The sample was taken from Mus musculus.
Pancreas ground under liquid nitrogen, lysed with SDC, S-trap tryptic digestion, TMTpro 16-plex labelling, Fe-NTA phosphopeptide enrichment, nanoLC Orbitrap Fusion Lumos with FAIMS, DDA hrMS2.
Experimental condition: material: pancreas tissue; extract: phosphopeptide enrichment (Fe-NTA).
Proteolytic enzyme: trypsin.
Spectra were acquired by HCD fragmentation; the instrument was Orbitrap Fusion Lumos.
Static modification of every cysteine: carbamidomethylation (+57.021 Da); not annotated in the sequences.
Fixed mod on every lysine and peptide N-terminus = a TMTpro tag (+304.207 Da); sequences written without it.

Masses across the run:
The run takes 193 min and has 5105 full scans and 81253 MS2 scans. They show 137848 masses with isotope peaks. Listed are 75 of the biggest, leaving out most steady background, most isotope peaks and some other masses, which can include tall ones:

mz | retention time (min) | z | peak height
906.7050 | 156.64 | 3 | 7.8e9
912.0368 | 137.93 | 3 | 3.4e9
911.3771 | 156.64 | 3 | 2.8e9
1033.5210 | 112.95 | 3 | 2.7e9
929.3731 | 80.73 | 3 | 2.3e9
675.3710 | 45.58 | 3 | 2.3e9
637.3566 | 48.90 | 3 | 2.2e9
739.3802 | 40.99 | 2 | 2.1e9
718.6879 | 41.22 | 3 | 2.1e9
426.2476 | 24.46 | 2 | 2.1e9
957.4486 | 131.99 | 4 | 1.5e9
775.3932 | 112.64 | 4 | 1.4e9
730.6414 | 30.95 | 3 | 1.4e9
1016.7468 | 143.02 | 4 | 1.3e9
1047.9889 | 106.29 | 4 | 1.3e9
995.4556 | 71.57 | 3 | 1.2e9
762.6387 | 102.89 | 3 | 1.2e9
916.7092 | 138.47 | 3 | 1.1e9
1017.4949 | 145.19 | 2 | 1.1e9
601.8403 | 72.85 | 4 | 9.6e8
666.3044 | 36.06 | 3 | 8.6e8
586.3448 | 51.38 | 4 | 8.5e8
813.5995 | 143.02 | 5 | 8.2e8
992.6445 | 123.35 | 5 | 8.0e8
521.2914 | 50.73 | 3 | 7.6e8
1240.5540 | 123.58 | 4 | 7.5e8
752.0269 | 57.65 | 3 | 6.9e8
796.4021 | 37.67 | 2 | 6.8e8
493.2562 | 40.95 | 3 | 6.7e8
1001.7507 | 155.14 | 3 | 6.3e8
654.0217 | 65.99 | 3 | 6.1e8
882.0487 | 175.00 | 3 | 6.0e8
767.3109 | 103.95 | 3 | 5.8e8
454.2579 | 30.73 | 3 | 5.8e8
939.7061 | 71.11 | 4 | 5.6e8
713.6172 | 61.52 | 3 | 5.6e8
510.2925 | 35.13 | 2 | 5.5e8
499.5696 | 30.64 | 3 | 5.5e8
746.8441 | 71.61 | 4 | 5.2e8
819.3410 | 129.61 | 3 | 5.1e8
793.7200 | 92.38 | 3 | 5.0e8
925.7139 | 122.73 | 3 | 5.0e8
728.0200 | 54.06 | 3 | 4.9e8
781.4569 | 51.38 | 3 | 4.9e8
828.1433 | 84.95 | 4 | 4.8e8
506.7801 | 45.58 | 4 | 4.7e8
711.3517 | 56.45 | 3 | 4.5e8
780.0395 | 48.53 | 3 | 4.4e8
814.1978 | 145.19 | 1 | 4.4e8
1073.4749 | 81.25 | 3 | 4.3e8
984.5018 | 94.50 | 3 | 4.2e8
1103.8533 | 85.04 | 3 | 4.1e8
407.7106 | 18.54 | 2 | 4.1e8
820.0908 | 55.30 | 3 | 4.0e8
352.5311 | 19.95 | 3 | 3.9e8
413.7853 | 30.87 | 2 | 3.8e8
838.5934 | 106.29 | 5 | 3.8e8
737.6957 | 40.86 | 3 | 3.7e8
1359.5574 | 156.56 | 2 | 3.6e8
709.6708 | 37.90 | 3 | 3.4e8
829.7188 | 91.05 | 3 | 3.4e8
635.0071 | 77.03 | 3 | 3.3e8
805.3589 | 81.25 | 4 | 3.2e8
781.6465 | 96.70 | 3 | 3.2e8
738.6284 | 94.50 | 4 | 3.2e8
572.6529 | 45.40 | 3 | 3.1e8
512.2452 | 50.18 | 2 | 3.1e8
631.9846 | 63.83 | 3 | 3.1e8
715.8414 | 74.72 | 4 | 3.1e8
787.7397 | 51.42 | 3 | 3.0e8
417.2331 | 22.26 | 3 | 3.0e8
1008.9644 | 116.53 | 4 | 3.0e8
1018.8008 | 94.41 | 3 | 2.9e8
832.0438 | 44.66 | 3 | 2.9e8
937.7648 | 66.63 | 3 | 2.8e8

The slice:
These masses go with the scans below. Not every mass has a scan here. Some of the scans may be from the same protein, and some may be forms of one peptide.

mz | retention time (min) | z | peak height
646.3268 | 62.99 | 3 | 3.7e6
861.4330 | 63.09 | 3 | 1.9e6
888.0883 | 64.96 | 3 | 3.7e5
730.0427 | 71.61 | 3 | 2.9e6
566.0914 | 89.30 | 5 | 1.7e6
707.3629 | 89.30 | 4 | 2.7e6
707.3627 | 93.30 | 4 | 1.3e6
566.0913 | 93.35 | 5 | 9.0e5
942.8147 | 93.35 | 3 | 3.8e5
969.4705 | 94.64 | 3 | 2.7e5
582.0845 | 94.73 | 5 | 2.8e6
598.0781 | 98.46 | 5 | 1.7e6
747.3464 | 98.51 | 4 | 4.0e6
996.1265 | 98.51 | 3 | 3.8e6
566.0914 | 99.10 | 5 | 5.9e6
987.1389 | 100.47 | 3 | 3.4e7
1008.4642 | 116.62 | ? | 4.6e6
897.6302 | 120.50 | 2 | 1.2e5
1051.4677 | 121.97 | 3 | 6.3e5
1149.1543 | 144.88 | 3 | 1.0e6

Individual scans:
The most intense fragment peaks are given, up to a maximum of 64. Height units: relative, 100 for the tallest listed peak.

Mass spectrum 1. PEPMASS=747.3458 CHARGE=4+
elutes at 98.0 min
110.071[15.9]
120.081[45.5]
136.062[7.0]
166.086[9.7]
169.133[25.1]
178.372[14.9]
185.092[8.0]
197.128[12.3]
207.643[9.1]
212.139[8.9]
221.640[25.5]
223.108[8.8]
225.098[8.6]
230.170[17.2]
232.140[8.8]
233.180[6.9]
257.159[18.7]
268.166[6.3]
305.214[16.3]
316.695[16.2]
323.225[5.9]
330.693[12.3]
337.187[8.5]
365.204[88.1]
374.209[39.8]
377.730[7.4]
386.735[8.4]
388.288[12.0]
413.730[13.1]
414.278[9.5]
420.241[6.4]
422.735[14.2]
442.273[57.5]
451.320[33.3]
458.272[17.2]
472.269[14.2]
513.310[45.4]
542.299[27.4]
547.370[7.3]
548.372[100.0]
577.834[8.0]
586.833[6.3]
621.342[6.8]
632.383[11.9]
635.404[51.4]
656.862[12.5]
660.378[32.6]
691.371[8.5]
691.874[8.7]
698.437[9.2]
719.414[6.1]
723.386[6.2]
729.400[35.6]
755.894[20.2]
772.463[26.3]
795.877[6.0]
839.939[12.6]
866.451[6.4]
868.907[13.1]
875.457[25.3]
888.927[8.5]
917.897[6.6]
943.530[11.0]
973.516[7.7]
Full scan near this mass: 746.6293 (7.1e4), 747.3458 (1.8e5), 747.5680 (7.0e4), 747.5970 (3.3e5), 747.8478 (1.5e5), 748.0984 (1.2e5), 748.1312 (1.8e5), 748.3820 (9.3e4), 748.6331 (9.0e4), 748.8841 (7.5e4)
Peptide: HAFSPVAS[Phospho]VES[Phospho]AS[Phospho]GETLHSPK (good, 85%) / HAFSPVAS[Phospho]VES[Phospho]ASGET[Phospho]LHSPK (speculative, 5%)
Too few site-determining ions to place the modification firmly.
Explained peaks under the best match:
H immonium 110.07
F immonium 120.08
int PV-CO 169.13
int SP 185.09
int PV 197.13
b1++ 221.64
int HS 225.10
b2++ 257.16
int PVA 268.17
whole tag 305.21
b3++ 330.69
b4-H2O++ 365.20
b4++ 374.21
y4-H2O++ 377.73
y4++ 386.74
b5-H2O++ 413.73
a1 414.28
b5++ 422.74
b1 442.27
y1 451.32
b6++ 472.27
b2 513.31
b8-H3PO4++ 542.30
y2 548.37
y8++ 586.83
y9-H3PO4++ 621.34
a3 632.38
y3 635.40
y10-H3PO4++ 656.86
b3 660.38
b4-H2O 729.40
y4 772.46
b6 943.53

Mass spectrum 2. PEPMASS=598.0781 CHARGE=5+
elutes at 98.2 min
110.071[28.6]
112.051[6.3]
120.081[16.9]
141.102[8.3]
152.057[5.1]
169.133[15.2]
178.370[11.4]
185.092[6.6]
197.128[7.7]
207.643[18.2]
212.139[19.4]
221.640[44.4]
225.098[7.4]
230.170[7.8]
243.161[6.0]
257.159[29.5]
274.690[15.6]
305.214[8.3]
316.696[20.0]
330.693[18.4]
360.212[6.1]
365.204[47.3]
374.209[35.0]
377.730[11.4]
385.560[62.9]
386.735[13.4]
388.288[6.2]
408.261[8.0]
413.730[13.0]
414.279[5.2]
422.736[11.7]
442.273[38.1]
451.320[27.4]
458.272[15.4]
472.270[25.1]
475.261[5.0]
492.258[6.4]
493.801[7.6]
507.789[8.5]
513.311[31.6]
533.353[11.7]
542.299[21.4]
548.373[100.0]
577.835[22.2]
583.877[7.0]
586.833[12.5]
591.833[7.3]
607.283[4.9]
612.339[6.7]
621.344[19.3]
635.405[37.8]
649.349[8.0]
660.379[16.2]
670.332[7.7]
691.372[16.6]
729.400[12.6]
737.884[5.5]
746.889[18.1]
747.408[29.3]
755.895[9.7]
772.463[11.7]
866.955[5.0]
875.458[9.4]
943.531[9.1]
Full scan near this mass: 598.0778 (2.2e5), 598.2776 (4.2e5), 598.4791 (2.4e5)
The same neutral mass as scan 1, at another charge and at about the same time. The peaks in common include scan 1's b6, b6++, y1, y2, y3, y4, y4++ and y8++.
Peptide: HAFSPVAS[Phospho]VES[Phospho]AS[Phospho]GETLHSPK (good, 95%)
Explained peaks:
H immonium 110.07
F immonium 120.08
int PV-CO 169.13
int SP 185.09
int PV 197.13
b1++ 221.64
int HS 225.10
b2++ 257.16
y2++ 274.69
whole tag 305.21
b3++ 330.69
b4-H2O++ 365.20
b4++ 374.21
y4-H2O++ 377.73
y4++ 386.74
b5-H2O++ 413.73
a1 414.28
b5++ 422.74
b1 442.27
y1 451.32
b6++ 472.27
y6++ 493.80
b7++ 507.79
b2 513.31
b8-H3PO4++ 542.30
y2 548.37
y8++ 586.83
b9-H3PO4++ 591.83
y9-H3PO4++ 621.34
y3 635.41
b3 660.38
y9++ 670.33
b4-H2O 729.40
b4 747.41
y4 772.46
b6 943.53

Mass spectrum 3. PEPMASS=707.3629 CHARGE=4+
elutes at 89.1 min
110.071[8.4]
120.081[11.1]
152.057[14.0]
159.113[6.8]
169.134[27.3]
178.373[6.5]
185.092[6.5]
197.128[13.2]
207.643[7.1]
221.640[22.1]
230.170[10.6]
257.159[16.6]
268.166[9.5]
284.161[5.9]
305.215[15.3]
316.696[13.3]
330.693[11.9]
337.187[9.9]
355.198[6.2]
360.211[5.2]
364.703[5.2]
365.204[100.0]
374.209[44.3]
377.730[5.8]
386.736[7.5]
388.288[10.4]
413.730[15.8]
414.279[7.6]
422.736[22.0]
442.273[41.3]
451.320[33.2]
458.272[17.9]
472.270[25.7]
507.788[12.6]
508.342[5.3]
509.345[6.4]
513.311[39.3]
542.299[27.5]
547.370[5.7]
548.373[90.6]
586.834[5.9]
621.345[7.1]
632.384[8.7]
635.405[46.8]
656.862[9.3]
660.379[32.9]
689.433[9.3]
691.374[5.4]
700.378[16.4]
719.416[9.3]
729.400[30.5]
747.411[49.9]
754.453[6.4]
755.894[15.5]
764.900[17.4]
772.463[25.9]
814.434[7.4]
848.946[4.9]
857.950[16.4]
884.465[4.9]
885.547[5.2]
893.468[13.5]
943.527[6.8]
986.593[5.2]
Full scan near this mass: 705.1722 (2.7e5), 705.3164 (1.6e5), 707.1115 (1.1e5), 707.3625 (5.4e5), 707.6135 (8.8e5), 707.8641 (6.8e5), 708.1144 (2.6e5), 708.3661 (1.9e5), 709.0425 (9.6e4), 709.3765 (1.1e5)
Compared with scan 1, this peptide measures about 159.93 Da lighter. Recurring here: that scan's b6, b6++, y1, y2, y3, y4, y4++ and y8++.
Peptide: HAFSPVASVESAS[Phospho]GETLHSPK (good, 95%)
Explained peaks:
H immonium 110.07
F immonium 120.08
int PV-CO 169.13
int SP 185.09
int PV 197.13
b1++ 221.64
b2++ 257.16
int PVA 268.17
int SPV 284.16
whole tag 305.22
b3++ 330.69
int SPVA 355.20
b4-H2O++ 365.20
b4++ 374.21
y4-H2O++ 377.73
y4++ 386.74
b5-H2O++ 413.73
a1 414.28
b5++ 422.74
b1 442.27
y1 451.32
b6++ 472.27
b7++ 507.79
b2 513.31
b8-H2O++ 542.30
y2 548.37
y8++ 586.83
y9-H3PO4++ 621.35
a3 632.38
y3 635.41
y10-H3PO4++ 656.86
b3 660.38
y11-H3PO4++ 700.38
a4 719.42
b4-H2O 729.40
b4 747.41
y4-H2O 754.45
y12-H3PO4++ 764.90
y4 772.46
y13-H3PO4++ 814.43
y14-H3PO4++ 857.95
y5 885.55
y15-H3PO4++ 893.47
b6 943.53
y6 986.59

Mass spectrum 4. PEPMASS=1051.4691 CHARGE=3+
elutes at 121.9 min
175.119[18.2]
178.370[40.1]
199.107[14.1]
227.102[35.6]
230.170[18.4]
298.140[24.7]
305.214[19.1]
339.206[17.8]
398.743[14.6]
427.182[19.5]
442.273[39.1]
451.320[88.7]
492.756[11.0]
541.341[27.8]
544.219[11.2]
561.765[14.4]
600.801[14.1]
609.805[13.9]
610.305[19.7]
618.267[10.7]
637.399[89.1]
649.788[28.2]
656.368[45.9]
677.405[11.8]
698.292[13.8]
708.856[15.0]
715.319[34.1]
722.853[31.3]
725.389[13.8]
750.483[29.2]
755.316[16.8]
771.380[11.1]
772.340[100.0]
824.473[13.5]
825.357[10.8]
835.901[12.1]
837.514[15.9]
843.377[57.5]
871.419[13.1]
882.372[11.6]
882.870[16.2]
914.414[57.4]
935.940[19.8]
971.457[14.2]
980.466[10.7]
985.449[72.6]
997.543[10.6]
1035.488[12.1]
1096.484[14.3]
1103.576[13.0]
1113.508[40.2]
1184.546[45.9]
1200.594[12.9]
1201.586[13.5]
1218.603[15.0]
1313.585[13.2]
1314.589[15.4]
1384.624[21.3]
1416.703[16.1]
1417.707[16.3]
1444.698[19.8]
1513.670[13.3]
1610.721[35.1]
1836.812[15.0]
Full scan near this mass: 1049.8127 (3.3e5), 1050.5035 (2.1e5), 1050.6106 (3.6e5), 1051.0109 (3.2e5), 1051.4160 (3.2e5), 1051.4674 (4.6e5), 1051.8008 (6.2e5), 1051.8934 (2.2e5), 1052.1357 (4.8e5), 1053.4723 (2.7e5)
Peptide: RFS[Phospho]FCFSPEPEAEAQAAAGPGPCER (firm, 98%)
Explained peaks:
y1 175.12
int PE-CO 199.11
int PE 227.10
int PEA 298.14
whole tag 305.21
b3-H3PO4++ 339.21
int EPEA 427.18
b5-H3PO4++ 492.76
y4-NH3 544.22
b7-H3PO4++ 609.81
b7-H3PO4++ 13C 610.31
y5 618.27
b7-H2O++ 649.79
b3-H3PO4 677.41
y6-NH3 698.29
y6 715.32
b9-H3PO4++ 722.85
y7-NH3 755.32
b10-H3PO4++ 771.38
y7 772.34
b4-H3PO4 824.47
b11-H3PO4++ 835.90
y8 843.38
b12-H3PO4++ 871.42
y9 914.41
b13-H3PO4++ 935.94
b14-H3PO4++ 971.46
y10 985.45
b15-H3PO4++ 1035.49
y11-NH3 1096.48
y11 1113.51
y12 1184.55
b7-H3PO4 1218.60
y13 1313.59
y13 13C 1314.59
y14 1384.62
b9-H3PO4 1444.70
y15 1513.67
y16 1610.72
y18 1836.81

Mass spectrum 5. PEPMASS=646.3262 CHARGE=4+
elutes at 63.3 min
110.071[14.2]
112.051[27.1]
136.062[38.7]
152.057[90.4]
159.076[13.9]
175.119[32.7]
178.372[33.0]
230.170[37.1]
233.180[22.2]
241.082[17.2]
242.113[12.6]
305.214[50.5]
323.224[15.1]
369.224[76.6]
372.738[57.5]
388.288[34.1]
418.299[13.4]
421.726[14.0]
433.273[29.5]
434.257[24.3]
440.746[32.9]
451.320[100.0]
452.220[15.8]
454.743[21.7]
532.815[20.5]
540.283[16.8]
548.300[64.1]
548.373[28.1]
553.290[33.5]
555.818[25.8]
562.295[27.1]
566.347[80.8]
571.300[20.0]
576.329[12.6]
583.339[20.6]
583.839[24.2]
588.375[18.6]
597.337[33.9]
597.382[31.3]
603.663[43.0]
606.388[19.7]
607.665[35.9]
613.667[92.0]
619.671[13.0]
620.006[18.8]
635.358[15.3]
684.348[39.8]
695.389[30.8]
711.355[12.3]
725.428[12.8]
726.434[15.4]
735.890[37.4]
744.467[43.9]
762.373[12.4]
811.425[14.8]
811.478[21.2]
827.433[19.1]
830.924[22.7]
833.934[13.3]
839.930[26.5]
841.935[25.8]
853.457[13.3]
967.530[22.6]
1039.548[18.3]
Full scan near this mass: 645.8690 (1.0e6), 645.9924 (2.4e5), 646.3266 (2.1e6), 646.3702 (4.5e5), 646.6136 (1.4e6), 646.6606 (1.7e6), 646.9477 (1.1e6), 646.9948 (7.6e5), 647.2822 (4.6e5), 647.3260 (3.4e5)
Peptide: SRLT[Phospho]PTTPESSSTGTEDK (fair, 75%) / S[Phospho]RLTPTTPESSSTGTEDK (speculative, 15%)
Too few site-determining ions to place the modification firmly.
Explained peaks under the best match:
whole tag 305.21
b4-H3PO4++ 372.74
b4++ 421.73
y1 451.32
b7-H2O++ 562.30
y2 566.35
b7++ 571.30
b9-H3PO4++ 635.36
b9++ 684.35
y3 695.39
b4-H3PO4 744.47
b11-H2O++ 762.37
y5 853.46

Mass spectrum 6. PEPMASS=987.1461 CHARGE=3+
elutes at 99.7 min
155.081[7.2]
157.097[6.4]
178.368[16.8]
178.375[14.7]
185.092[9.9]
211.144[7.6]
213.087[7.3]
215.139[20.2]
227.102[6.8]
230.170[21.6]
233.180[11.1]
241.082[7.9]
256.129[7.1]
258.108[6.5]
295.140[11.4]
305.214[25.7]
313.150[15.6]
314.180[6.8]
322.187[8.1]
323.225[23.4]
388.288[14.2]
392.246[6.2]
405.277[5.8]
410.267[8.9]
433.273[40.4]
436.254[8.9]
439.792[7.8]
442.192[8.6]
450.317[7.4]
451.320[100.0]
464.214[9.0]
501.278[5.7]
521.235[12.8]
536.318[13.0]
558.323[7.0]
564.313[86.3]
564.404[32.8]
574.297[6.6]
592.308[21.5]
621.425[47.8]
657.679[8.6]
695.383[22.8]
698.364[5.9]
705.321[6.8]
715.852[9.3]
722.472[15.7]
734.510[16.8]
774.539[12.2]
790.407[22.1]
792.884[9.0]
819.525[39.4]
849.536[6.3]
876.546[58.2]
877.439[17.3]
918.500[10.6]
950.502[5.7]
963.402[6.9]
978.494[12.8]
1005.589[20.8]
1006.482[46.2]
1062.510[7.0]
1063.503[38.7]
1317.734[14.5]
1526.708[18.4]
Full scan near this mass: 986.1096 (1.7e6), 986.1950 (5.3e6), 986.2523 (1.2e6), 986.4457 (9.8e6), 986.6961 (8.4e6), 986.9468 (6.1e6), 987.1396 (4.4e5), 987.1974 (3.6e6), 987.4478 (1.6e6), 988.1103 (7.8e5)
Peptide: QMPESEGPSS[Phospho]LDPSQEGPTGLK (tentative, 50%) / QMPESEGPS[Phospho]SLDPSQEGPTGLK (tentative, 45%)
Too few site-determining ions to place the modification firmly.
Explained peaks under the best match:
int GP 155.08
int PS-CO 157.10
int PS 185.09
int DP 213.09
int PE 227.10
int GPT 256.13
int QE 258.11
int PSQ-H2O 295.14
whole tag 305.21
int PSQ 313.15
a1 405.28
y5++ 410.27
b1 433.27
int PSQE 442.19
y1 451.32
a2 536.32
y8-H2O++ 558.32
b2 564.31
y2 564.40
y3 621.43
y4 722.47
b4 790.41
y5 819.53
y6 876.55
b5 877.44
a6 978.49
y7 1005.59
b6 1006.48
b7 1063.50
y10 1317.73

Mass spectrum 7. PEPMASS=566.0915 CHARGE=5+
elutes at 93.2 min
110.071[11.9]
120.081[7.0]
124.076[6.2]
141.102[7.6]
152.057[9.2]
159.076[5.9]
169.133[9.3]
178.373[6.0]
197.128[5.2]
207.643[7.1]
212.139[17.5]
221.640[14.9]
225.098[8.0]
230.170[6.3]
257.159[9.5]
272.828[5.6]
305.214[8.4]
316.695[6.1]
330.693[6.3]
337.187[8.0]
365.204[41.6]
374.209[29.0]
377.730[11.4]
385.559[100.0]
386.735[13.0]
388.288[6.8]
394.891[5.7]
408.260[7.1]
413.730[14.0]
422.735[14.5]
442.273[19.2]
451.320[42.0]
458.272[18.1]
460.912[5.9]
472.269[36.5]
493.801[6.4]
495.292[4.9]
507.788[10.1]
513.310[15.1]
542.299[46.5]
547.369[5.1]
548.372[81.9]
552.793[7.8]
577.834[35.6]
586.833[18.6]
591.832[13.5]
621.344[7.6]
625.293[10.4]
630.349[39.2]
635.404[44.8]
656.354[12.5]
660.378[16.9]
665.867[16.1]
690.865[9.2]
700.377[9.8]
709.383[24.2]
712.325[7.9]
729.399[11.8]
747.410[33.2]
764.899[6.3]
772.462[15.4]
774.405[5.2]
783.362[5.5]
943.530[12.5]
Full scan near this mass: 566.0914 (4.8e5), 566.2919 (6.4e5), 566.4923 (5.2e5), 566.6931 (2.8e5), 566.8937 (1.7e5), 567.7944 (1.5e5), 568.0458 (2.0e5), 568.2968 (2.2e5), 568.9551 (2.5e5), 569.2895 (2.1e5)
Same neutral mass as scan 3, in a different charge state, but 4 min later. A modification may sit on another residue here, which would move the fragments between the two sites. Shared peaks include that scan's b6++, b7++, y1, y2, y3, y4, y4++ and y8++.
Peptide: HAFSPVAS[Phospho]VESASGETLHSPK (firm, 99%)
Explained peaks:
H immonium 110.07
F immonium 120.08
int SA 159.08
int PV-CO 169.13
int PV 197.13
b1++ 221.64
int HS 225.10
b2++ 257.16
whole tag 305.21
b3++ 330.69
b4-H2O++ 365.20
b4++ 374.21
y4-H2O++ 377.73
y4++ 386.74
b5-H2O++ 413.73
b5++ 422.74
b1 442.27
y1 451.32
b6++ 472.27
y6++ 493.80
b7++ 507.79
b2 513.31
b8-H3PO4++ 542.30
y2 548.37
y8++ 586.83
b9-H3PO4++ 591.83
y9-H2O++ 621.34
y9++ 630.35
y3 635.40
b10-H3PO4++ 656.35
b3 660.38
y10++ 665.87
y11-H2O++ 700.38
y11++ 709.38
b4-H2O 729.40
b4 747.41
y12-H2O++ 764.90
y4 772.46
b6 943.53

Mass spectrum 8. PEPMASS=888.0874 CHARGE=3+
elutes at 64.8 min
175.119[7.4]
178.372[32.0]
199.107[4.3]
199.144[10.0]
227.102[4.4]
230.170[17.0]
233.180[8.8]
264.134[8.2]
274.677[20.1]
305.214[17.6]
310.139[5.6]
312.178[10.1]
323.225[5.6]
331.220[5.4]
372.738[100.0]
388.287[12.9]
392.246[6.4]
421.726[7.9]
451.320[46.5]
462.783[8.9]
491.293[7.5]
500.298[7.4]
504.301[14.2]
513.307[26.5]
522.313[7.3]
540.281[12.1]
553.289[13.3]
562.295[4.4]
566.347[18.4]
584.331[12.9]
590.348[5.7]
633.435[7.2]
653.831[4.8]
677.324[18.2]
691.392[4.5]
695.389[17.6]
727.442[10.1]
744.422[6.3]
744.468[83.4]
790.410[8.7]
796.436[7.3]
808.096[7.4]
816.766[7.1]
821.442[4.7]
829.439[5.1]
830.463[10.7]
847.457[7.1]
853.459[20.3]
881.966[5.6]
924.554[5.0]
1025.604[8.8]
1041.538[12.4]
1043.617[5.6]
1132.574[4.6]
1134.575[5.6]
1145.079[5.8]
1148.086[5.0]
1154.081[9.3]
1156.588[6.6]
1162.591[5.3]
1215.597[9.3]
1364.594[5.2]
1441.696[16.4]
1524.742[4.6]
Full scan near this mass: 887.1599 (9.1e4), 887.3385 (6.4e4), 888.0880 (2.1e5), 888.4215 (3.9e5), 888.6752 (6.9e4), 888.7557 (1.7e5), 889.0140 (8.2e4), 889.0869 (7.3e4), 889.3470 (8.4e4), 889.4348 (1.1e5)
Peptide: SRLT[Phospho]PTT[Phospho]PESSSTGTEDK (fair, 65%) / SRLT[Phospho]PTTPESS[Phospho]STGTEDK (speculative, 15%) / SRLT[Phospho]PT[Phospho]TPESSSTGTEDK (speculative, 10%) / SRLT[Phospho]PTTPES[Phospho]SSTGTEDK (speculative, 10%)
Too few site-determining ions to place the modification firmly.
Explained peaks under the best match:
int PT 199.11
int PE 227.10
b2++ 274.68
whole tag 305.21
b3++ 331.22
b4-H3PO4++ 372.74
b1 392.25
b4++ 421.73
y1 451.32
b7-H3PO4++ 562.30
y2 566.35
a3 633.44
y3 695.39
b4-H3PO4 744.47
y4 796.44
y5 853.46
y7 1041.54
y9 1215.60
y11 1441.70
y12-H3PO4 1524.74

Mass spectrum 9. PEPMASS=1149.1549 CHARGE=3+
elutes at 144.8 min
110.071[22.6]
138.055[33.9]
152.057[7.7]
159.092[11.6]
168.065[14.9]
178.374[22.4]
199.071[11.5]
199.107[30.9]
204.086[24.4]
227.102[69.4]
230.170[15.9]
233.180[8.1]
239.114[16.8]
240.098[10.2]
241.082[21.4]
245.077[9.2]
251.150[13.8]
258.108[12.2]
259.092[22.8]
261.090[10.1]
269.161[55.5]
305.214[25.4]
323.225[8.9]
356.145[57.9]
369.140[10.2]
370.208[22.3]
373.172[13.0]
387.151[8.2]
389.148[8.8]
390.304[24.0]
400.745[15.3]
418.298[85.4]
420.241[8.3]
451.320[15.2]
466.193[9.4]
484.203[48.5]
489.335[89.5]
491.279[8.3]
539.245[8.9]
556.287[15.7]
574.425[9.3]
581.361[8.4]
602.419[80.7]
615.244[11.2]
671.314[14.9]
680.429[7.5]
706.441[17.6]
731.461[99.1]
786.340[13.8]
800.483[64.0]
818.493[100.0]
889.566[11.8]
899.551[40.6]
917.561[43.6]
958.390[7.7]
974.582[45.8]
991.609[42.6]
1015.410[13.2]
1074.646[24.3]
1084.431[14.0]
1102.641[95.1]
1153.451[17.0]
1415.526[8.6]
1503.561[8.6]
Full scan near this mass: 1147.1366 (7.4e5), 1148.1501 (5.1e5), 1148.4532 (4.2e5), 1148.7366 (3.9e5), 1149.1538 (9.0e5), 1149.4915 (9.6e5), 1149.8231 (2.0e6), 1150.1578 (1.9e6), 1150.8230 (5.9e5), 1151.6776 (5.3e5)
Peptide: IALESVGQPEEQMESGNCS[Phospho]GGDDDWTHL (good, 90%) / IALESVGQPEEQMES[Phospho]GNCSGGDDDWTHL (speculative, 5%)
Too few site-determining ions to place the modification firmly.
Explained peaks under the best match:
H immonium 110.07
W immonium 159.09
int PE-CO 199.11
int PE 227.10
int TH 239.11
int EQ-H2O 240.10
int EE-H2O 241.08
y2-H2O 251.15
int EQ 258.11
int EE 259.09
int ME 261.09
y2 269.16
whole tag 305.21
int PEE 356.15
int EEQ-H2O 369.14
y3 370.21
int ESVG 373.17
int EEQ 387.15
int EQM 389.15
a1 390.30
b1 418.30
int QPEE 484.20
b2 489.34
y4 556.29
a3 574.43
b3 602.42
int PEEQM 615.24
y5 671.31
b4 731.46
y6 786.34
b5-H2O 800.48
b5 818.49
a6 889.57
b6-H2O 899.55
b6 917.56
y8 958.39
b7 974.58
y9 1015.41
a8 1074.65
y10-H3PO4 1084.43
b8 1102.64
y13-H3PO4 1415.53

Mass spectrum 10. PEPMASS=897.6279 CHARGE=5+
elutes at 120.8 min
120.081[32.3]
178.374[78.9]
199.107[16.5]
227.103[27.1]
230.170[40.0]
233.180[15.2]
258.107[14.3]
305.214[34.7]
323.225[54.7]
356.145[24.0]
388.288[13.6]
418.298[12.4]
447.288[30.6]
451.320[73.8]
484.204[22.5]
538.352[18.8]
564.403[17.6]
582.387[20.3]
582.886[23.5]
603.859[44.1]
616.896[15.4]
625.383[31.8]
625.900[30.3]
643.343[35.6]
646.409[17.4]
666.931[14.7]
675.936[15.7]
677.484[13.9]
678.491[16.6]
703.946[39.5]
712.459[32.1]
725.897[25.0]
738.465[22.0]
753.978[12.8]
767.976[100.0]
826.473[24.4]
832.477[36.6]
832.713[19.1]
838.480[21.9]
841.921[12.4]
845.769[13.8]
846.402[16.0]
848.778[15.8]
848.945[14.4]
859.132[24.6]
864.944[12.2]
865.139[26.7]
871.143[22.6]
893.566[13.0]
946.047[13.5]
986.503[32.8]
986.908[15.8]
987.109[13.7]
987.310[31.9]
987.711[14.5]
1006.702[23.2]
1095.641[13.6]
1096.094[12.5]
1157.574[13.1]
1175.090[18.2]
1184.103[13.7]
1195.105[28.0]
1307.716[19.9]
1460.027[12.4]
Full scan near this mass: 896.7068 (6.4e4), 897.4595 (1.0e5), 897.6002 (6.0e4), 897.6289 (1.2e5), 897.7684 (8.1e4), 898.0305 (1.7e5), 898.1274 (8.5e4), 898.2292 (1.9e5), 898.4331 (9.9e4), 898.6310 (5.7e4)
Peptide: KIALESVGQPEEQMES[Phospho]GNCSGGDDDWTHLSSK (tentative, 40%) / KIALESVGQPEEQMESGNCS[Phospho]GGDDDWTHLSSK (speculative, 30%) / KIALESVGQPEEQMESGNCSGGDDDWT[Phospho]HLSSK (speculative, 20%)
Too few site-determining ions to place the modification firmly.
Explained peaks under the best match:
whole tag 305.21
int PEE 356.15
y1 451.32
int QPEE 484.20
y2 538.35
b5++ 582.39
b5++ 13C 582.89
b6-H2O++ 616.90
y3 625.38
b6++ 625.90
b8++ 703.95
y4 738.47
b9++ 767.98
y13-NH3++ 846.40

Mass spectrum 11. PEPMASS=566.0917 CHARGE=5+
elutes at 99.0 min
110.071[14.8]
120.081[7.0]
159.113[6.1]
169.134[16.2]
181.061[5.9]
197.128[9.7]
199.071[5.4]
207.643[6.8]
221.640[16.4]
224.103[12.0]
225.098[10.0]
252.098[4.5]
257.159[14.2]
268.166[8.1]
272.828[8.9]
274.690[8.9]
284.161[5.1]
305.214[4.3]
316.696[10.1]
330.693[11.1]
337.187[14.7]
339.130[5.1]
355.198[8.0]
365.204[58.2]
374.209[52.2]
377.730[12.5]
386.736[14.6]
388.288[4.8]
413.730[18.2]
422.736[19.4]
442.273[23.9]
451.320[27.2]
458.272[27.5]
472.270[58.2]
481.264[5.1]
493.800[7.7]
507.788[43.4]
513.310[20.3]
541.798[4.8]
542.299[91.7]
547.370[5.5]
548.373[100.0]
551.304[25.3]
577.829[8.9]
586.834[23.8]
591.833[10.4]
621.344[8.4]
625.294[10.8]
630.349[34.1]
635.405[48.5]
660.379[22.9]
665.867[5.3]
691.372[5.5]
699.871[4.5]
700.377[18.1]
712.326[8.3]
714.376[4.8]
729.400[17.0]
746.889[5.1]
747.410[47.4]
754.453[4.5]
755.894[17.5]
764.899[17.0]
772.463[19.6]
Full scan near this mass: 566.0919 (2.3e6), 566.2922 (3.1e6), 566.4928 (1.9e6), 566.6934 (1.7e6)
Same neutral mass as scan 3, at another charge, but 10 min later. A modification may sit on another residue here, which would move the fragments between the two sites. Recurring here: that scan's b6++, b7++, y1, y2, y3, y4, y4++ and y8++.
Peptide: HAFSPVASVES[Phospho]ASGETLHSPK (fair, 65%) / HAFSPVAS[Phospho]VESASGETLHSPK (speculative, 30%)
Too few site-determining ions to place the modification firmly.
Explained peaks under the best match:
H immonium 110.07
F immonium 120.08
int PV-CO 169.13
int PV 197.13
b1++ 221.64
int HS 225.10
b2++ 257.16
int PVA 268.17
y2++ 274.69
int SPV 284.16
whole tag 305.21
b3++ 330.69
int SPVA 355.20
b4-H2O++ 365.20
b4++ 374.21
y4-H2O++ 377.73
y4++ 386.74
b5-H2O++ 413.73
b5++ 422.74
b1 442.27
y1 451.32
b6++ 472.27
y6++ 493.80
b7++ 507.79
b2 513.31
b8-H2O++ 542.30
y2 548.37
b8++ 551.30
y8-H2O++ 577.83
y8++ 586.83
b9-H2O++ 591.83
y9-H2O++ 621.34
y9++ 630.35
y3 635.41
b3 660.38
y10++ 665.87
b11-H3PO4++ 699.87
y11-H3PO4++ 700.38
b4-H2O 729.40
b4 747.41
y4-H2O 754.45
y12-H3PO4++ 764.90
y4 772.46

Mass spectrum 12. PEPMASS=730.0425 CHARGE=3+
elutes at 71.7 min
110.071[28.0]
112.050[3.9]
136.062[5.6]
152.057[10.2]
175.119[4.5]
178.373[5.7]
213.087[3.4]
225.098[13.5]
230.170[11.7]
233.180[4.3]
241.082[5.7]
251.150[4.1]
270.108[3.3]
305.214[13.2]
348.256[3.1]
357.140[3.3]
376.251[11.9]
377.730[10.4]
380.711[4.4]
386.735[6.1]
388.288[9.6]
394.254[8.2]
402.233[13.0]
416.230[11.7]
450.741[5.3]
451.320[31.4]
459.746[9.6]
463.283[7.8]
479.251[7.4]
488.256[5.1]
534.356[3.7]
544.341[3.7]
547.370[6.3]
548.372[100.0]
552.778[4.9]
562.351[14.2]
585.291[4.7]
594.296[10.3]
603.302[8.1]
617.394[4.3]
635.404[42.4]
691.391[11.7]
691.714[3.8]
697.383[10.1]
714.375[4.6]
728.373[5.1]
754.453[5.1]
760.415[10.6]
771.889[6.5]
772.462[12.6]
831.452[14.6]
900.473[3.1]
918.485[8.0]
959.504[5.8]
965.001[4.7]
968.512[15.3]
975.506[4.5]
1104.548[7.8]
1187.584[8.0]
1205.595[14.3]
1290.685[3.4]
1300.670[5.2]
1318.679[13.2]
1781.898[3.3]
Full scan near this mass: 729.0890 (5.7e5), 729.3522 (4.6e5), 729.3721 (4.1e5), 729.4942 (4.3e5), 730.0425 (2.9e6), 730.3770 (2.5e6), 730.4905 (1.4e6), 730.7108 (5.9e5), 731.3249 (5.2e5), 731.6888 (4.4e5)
Against scan 7, this peptide measures about 638.32 Da lighter. The peaks in common include scan 7's y1, y2, y3, y4 and y4++.
Peptide: ASVES[Phospho]ASGETLHSPK (firm, 98%)
Explained peaks:
H immonium 110.07
int HS 225.10
int LH 251.15
whole tag 305.21
a1 348.26
b1 376.25
y4-H2O++ 377.73
y4++ 386.74
y1 451.32
b2 463.28
a3 534.36
b3-H2O 544.34
y2 548.37
b3 562.35
y3-H2O 617.39
y3 635.40
b4 691.39
prec-H3PO4+++ 697.38
b12-H3PO4++ 728.37
y4-H2O 754.45
b5-H3PO4 760.42
b13-H3PO4++ 771.89
y4 772.46
b6-H3PO4 831.45
b7-H3PO4 918.49
b8-H3PO4 975.51
b9-H3PO4 1104.55
b10-H3PO4 1205.60
b11-H3PO4 1318.68

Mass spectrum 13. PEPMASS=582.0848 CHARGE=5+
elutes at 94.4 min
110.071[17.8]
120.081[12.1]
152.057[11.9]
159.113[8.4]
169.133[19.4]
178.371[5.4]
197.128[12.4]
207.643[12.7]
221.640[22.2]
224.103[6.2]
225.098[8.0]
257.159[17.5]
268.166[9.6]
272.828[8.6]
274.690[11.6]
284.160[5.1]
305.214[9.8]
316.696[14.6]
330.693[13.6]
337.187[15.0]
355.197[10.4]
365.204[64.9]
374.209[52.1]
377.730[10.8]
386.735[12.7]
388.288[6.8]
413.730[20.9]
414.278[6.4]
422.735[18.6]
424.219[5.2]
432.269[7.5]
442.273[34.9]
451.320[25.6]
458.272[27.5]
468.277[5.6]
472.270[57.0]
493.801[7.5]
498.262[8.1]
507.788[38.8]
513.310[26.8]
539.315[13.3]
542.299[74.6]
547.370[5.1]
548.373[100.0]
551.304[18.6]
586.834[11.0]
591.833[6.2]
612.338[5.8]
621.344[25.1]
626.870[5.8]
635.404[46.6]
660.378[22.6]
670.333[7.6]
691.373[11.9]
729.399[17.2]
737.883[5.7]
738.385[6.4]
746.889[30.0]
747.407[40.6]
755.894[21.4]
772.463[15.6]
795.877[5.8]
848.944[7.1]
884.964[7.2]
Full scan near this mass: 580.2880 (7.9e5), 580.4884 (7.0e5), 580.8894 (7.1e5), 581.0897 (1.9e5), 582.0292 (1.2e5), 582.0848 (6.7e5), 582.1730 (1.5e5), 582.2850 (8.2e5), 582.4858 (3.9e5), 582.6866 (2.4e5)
Relative to scan 3, the neutral mass is about 79.97 Da heavier. Shared peaks include scan 3's b6++, b7++, y1, y2, y3, y4, y4++ and y8++.
Peptide: HAFSPVAS[Phospho]VESAS[Phospho]GETLHSPK (good, 85%) / HAFSPVASVES[Phospho]AS[Phospho]GETLHSPK (speculative, 5%)
Too few site-determining ions to place the modification firmly.
Explained peaks under the best match:
H immonium 110.07
F immonium 120.08
int PV-CO 169.13
int PV 197.13
b1++ 221.64
int HS 225.10
b2++ 257.16
int PVA 268.17
y2++ 274.69
int SPV 284.16
whole tag 305.21
b3++ 330.69
int SPVA 355.20
b4-H2O++ 365.20
b4++ 374.21
y4-H2O++ 377.73
y4++ 386.74
b5-H2O++ 413.73
a1 414.28
b5++ 422.74
b1 442.27
y1 451.32
b6++ 472.27
y6++ 493.80
b7++ 507.79
b2 513.31
b8-H3PO4++ 542.30
y2 548.37
y8++ 586.83
b9-H3PO4++ 591.83
y9-H3PO4++ 621.34
y3 635.40
b3 660.38
y9++ 670.33
b4-H2O 729.40
b4 747.41
y4 772.46

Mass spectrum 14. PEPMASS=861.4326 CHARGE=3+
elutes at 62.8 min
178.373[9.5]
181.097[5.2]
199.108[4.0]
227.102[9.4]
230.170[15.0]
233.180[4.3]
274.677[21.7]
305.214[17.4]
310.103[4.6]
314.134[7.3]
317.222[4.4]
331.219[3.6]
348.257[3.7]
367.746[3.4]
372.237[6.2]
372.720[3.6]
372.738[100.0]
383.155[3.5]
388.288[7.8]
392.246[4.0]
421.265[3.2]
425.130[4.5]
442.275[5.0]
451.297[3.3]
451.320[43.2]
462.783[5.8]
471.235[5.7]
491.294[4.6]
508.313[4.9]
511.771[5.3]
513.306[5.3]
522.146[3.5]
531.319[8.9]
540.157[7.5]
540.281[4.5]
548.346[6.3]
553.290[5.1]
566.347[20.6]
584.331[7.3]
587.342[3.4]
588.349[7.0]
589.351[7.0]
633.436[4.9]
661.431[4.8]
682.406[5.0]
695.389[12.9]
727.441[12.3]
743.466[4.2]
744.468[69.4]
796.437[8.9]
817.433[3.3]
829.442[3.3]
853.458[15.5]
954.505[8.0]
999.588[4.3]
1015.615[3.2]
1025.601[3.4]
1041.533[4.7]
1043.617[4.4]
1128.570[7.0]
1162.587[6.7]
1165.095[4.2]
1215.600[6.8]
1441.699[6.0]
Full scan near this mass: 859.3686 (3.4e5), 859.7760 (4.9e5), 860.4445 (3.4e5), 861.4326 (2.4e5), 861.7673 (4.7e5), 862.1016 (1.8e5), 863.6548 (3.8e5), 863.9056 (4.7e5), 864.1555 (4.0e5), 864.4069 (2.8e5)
Peptide: SRLT[Phospho]PTTPESSSTGTEDK (firm, 99%)
Explained peaks:
int PT-H2O 181.10
int PT 199.11
int PE 227.10
b2++ 274.68
whole tag 305.21
int PES 314.13
b3++ 331.22
b4-H3PO4++ 372.74
b1 392.25
b5-H3PO4++ 421.27
y1 451.32
b6-H2O++ 511.77
b2-NH3 531.32
b2 548.35
y2 566.35
a3 633.44
b3 661.43
y3 695.39
b4-H3PO4 744.47
y4 796.44
y5 853.46
y6 954.51
y7 1041.53
b7-H3PO4 1043.62
y8 1128.57
y9 1215.60
y11 1441.70

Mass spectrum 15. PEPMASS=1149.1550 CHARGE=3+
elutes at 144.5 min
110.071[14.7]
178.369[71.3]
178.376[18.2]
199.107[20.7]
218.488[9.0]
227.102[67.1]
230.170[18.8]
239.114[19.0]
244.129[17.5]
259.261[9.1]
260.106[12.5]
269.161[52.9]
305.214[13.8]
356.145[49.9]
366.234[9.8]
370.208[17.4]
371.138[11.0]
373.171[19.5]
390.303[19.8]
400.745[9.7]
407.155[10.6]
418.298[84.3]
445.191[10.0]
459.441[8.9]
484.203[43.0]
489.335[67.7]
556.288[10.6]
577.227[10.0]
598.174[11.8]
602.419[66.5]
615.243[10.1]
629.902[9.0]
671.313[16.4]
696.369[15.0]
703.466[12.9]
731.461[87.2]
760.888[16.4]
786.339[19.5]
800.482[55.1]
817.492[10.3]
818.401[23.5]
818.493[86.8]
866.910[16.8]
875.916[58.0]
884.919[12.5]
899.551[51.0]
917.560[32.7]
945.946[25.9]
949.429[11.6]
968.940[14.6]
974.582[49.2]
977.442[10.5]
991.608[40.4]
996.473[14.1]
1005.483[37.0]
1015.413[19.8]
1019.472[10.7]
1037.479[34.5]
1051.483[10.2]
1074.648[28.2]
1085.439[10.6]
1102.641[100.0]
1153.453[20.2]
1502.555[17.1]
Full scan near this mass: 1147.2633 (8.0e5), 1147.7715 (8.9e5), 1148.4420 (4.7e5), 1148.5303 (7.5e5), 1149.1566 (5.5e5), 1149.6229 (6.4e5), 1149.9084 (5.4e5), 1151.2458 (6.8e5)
Same precursor as scan 9 and at about the same time. The peaks in common include scan 9's b7, b8, y2, y3, y4, y5, y6 and y9.
Peptide: IALESVGQPEEQMESGNCS[Phospho]GGDDDWTHL (fair, 65%) / IALESVGQPEEQMES[Phospho]GNCSGGDDDWTHL (speculative, 35%)
Too few site-determining ions to place the modification firmly.
Explained peaks under the best match:
H immonium 110.07
int PE-CO 199.11
int PE 227.10
int TH 239.11
int SVG 244.13
int QM 260.11
y2 269.16
whole tag 305.21
int PEE 356.15
y3 370.21
int ESVG 373.17
a1 390.30
b1 418.30
int QPEE 484.20
b2 489.34
y4 556.29
b3 602.42
int PEEQM 615.24
y5 671.31
a4 703.47
b4 731.46
y6 786.34
b5-H2O 800.48
b5 818.49
b6-H2O 899.55
b6 917.56
b7 974.58
y9 1015.41
a8 1074.65
b8 1102.64
y14-H3PO4 1502.56

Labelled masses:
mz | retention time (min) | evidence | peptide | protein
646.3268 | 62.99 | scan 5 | SRLT[Phospho]PTTPESSSTGTEDK (site uncertain) | Sqstm1
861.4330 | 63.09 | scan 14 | SRLT[Phospho]PTTPESSSTGTEDK | Sqstm1
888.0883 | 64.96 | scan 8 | SRLT[Phospho]PTT[Phospho]PESSSTGTEDK (site uncertain) | Sqstm1
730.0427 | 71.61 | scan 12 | ASVES[Phospho]ASGETLHSPK | Ahsg
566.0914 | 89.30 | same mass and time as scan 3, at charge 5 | HAFSPVASVESAS[Phospho]GETLHSPK | Ahsg
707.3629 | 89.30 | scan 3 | HAFSPVASVESAS[Phospho]GETLHSPK | Ahsg
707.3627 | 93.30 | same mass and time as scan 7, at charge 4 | HAFSPVAS[Phospho]VESASGETLHSPK | Ahsg
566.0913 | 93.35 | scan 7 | HAFSPVAS[Phospho]VESASGETLHSPK | Ahsg
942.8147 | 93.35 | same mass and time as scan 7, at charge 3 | HAFSPVAS[Phospho]VESASGETLHSPK | Ahsg
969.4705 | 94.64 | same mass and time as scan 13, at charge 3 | HAFSPVAS[Phospho]VESAS[Phospho]GETLHSPK (site uncertain) | Ahsg
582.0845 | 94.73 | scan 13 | HAFSPVAS[Phospho]VESAS[Phospho]GETLHSPK (site uncertain) | Ahsg
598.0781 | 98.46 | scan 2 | HAFSPVAS[Phospho]VES[Phospho]AS[Phospho]GETLHSPK | Ahsg
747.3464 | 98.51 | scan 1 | HAFSPVAS[Phospho]VES[Phospho]AS[Phospho]GETLHSPK (site uncertain) | Ahsg
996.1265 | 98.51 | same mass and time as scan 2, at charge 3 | HAFSPVAS[Phospho]VES[Phospho]AS[Phospho]GETLHSPK | Ahsg
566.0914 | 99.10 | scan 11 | HAFSPVASVES[Phospho]ASGETLHSPK (site uncertain) | Ahsg
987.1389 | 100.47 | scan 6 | QMPESEGPSS[Phospho]LDPSQEGPTGLK (site uncertain) | Sqstm1
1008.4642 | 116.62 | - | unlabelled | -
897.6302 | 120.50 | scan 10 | KIALESVGQPEEQMES[Phospho]GNCSGGDDDWTHLSSK (site uncertain) | Sqstm1
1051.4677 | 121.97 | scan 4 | RFS[Phospho]FCFSPEPEAEAQAAAGPGPCER | Sqstm1
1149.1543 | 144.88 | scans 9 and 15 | IALESVGQPEEQMESGNCS[Phospho]GGDDDWTHL (site uncertain) | Sqstm1

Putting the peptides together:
- Scans 1, 2, 3, 7, 11, 12 and 13: 2 peptides of Alpha-2-HS-glycoprotein (Ahsg, P29699). These scans cover residues 302-322 of its 345 residues.
- Scans 4, 5, 6, 8, 9, 10, 14 and 15: 5 peptides of Sequestosome-1 (Sqstm1, Q64337). These scans cover residues 22-46, 266-283, 315-346 and 359-380 of its 442 residues.